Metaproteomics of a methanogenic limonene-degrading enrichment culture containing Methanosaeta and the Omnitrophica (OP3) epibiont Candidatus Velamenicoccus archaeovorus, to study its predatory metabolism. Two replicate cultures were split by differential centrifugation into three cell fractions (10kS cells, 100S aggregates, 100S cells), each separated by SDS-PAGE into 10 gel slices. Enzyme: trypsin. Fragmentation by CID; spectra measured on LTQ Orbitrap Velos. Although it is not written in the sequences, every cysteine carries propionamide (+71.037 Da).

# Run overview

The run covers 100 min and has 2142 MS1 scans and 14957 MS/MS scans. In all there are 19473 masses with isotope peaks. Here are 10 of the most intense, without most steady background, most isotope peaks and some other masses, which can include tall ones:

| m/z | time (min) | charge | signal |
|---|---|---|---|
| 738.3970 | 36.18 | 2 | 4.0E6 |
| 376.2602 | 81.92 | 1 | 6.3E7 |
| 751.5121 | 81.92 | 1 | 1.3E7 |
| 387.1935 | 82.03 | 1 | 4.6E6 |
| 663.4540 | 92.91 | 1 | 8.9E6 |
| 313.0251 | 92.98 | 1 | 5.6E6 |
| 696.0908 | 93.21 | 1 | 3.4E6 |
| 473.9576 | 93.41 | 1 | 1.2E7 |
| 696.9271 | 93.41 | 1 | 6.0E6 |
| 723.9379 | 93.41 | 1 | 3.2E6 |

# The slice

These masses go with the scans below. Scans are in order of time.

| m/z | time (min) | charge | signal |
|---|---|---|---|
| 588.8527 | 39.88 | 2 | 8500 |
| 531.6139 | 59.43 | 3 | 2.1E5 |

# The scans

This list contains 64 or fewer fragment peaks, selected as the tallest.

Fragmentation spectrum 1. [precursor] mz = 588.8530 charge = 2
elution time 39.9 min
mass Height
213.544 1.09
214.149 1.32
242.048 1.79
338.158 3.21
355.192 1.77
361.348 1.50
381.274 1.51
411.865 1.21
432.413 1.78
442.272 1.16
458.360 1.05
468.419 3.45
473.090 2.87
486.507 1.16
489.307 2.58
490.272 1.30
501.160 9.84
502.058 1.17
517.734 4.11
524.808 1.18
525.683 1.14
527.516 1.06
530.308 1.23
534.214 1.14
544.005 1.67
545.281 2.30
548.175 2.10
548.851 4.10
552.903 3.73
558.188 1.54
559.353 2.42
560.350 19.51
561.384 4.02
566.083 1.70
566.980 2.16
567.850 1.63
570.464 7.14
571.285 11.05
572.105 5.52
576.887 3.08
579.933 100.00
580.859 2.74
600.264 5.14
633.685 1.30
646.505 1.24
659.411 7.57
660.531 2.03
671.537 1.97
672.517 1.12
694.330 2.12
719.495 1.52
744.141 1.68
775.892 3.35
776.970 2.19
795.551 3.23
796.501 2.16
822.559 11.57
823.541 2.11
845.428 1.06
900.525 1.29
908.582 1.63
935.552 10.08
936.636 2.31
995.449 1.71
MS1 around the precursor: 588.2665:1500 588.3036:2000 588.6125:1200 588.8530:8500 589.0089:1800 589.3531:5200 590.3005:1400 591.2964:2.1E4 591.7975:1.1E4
ID: QIIYVAQTLK, probability 90%
Fragment annotation:
214.149,a2
489.307,y4
524.808,y9^2+
560.350,y5
659.411,y6
935.552,y8

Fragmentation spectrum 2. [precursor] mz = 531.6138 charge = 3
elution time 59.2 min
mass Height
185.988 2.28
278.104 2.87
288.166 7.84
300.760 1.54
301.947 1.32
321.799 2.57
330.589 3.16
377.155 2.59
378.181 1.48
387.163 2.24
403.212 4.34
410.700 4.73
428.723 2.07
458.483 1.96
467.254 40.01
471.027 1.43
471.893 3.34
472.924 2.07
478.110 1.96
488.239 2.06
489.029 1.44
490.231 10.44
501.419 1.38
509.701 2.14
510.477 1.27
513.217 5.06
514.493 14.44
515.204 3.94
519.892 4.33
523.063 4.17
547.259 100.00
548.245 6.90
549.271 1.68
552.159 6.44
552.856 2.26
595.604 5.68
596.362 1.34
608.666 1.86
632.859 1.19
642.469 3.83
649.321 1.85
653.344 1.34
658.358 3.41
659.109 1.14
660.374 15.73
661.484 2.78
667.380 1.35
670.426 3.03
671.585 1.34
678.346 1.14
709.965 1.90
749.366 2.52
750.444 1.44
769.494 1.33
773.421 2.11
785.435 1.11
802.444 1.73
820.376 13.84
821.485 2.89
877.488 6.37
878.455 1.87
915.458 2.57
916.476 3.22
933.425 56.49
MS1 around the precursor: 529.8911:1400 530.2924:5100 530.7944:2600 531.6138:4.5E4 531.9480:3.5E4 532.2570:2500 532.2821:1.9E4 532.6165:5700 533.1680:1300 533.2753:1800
ID: none found

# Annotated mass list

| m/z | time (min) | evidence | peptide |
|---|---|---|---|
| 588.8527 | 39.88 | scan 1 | QIIYVAQTLK |
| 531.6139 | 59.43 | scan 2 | unknown |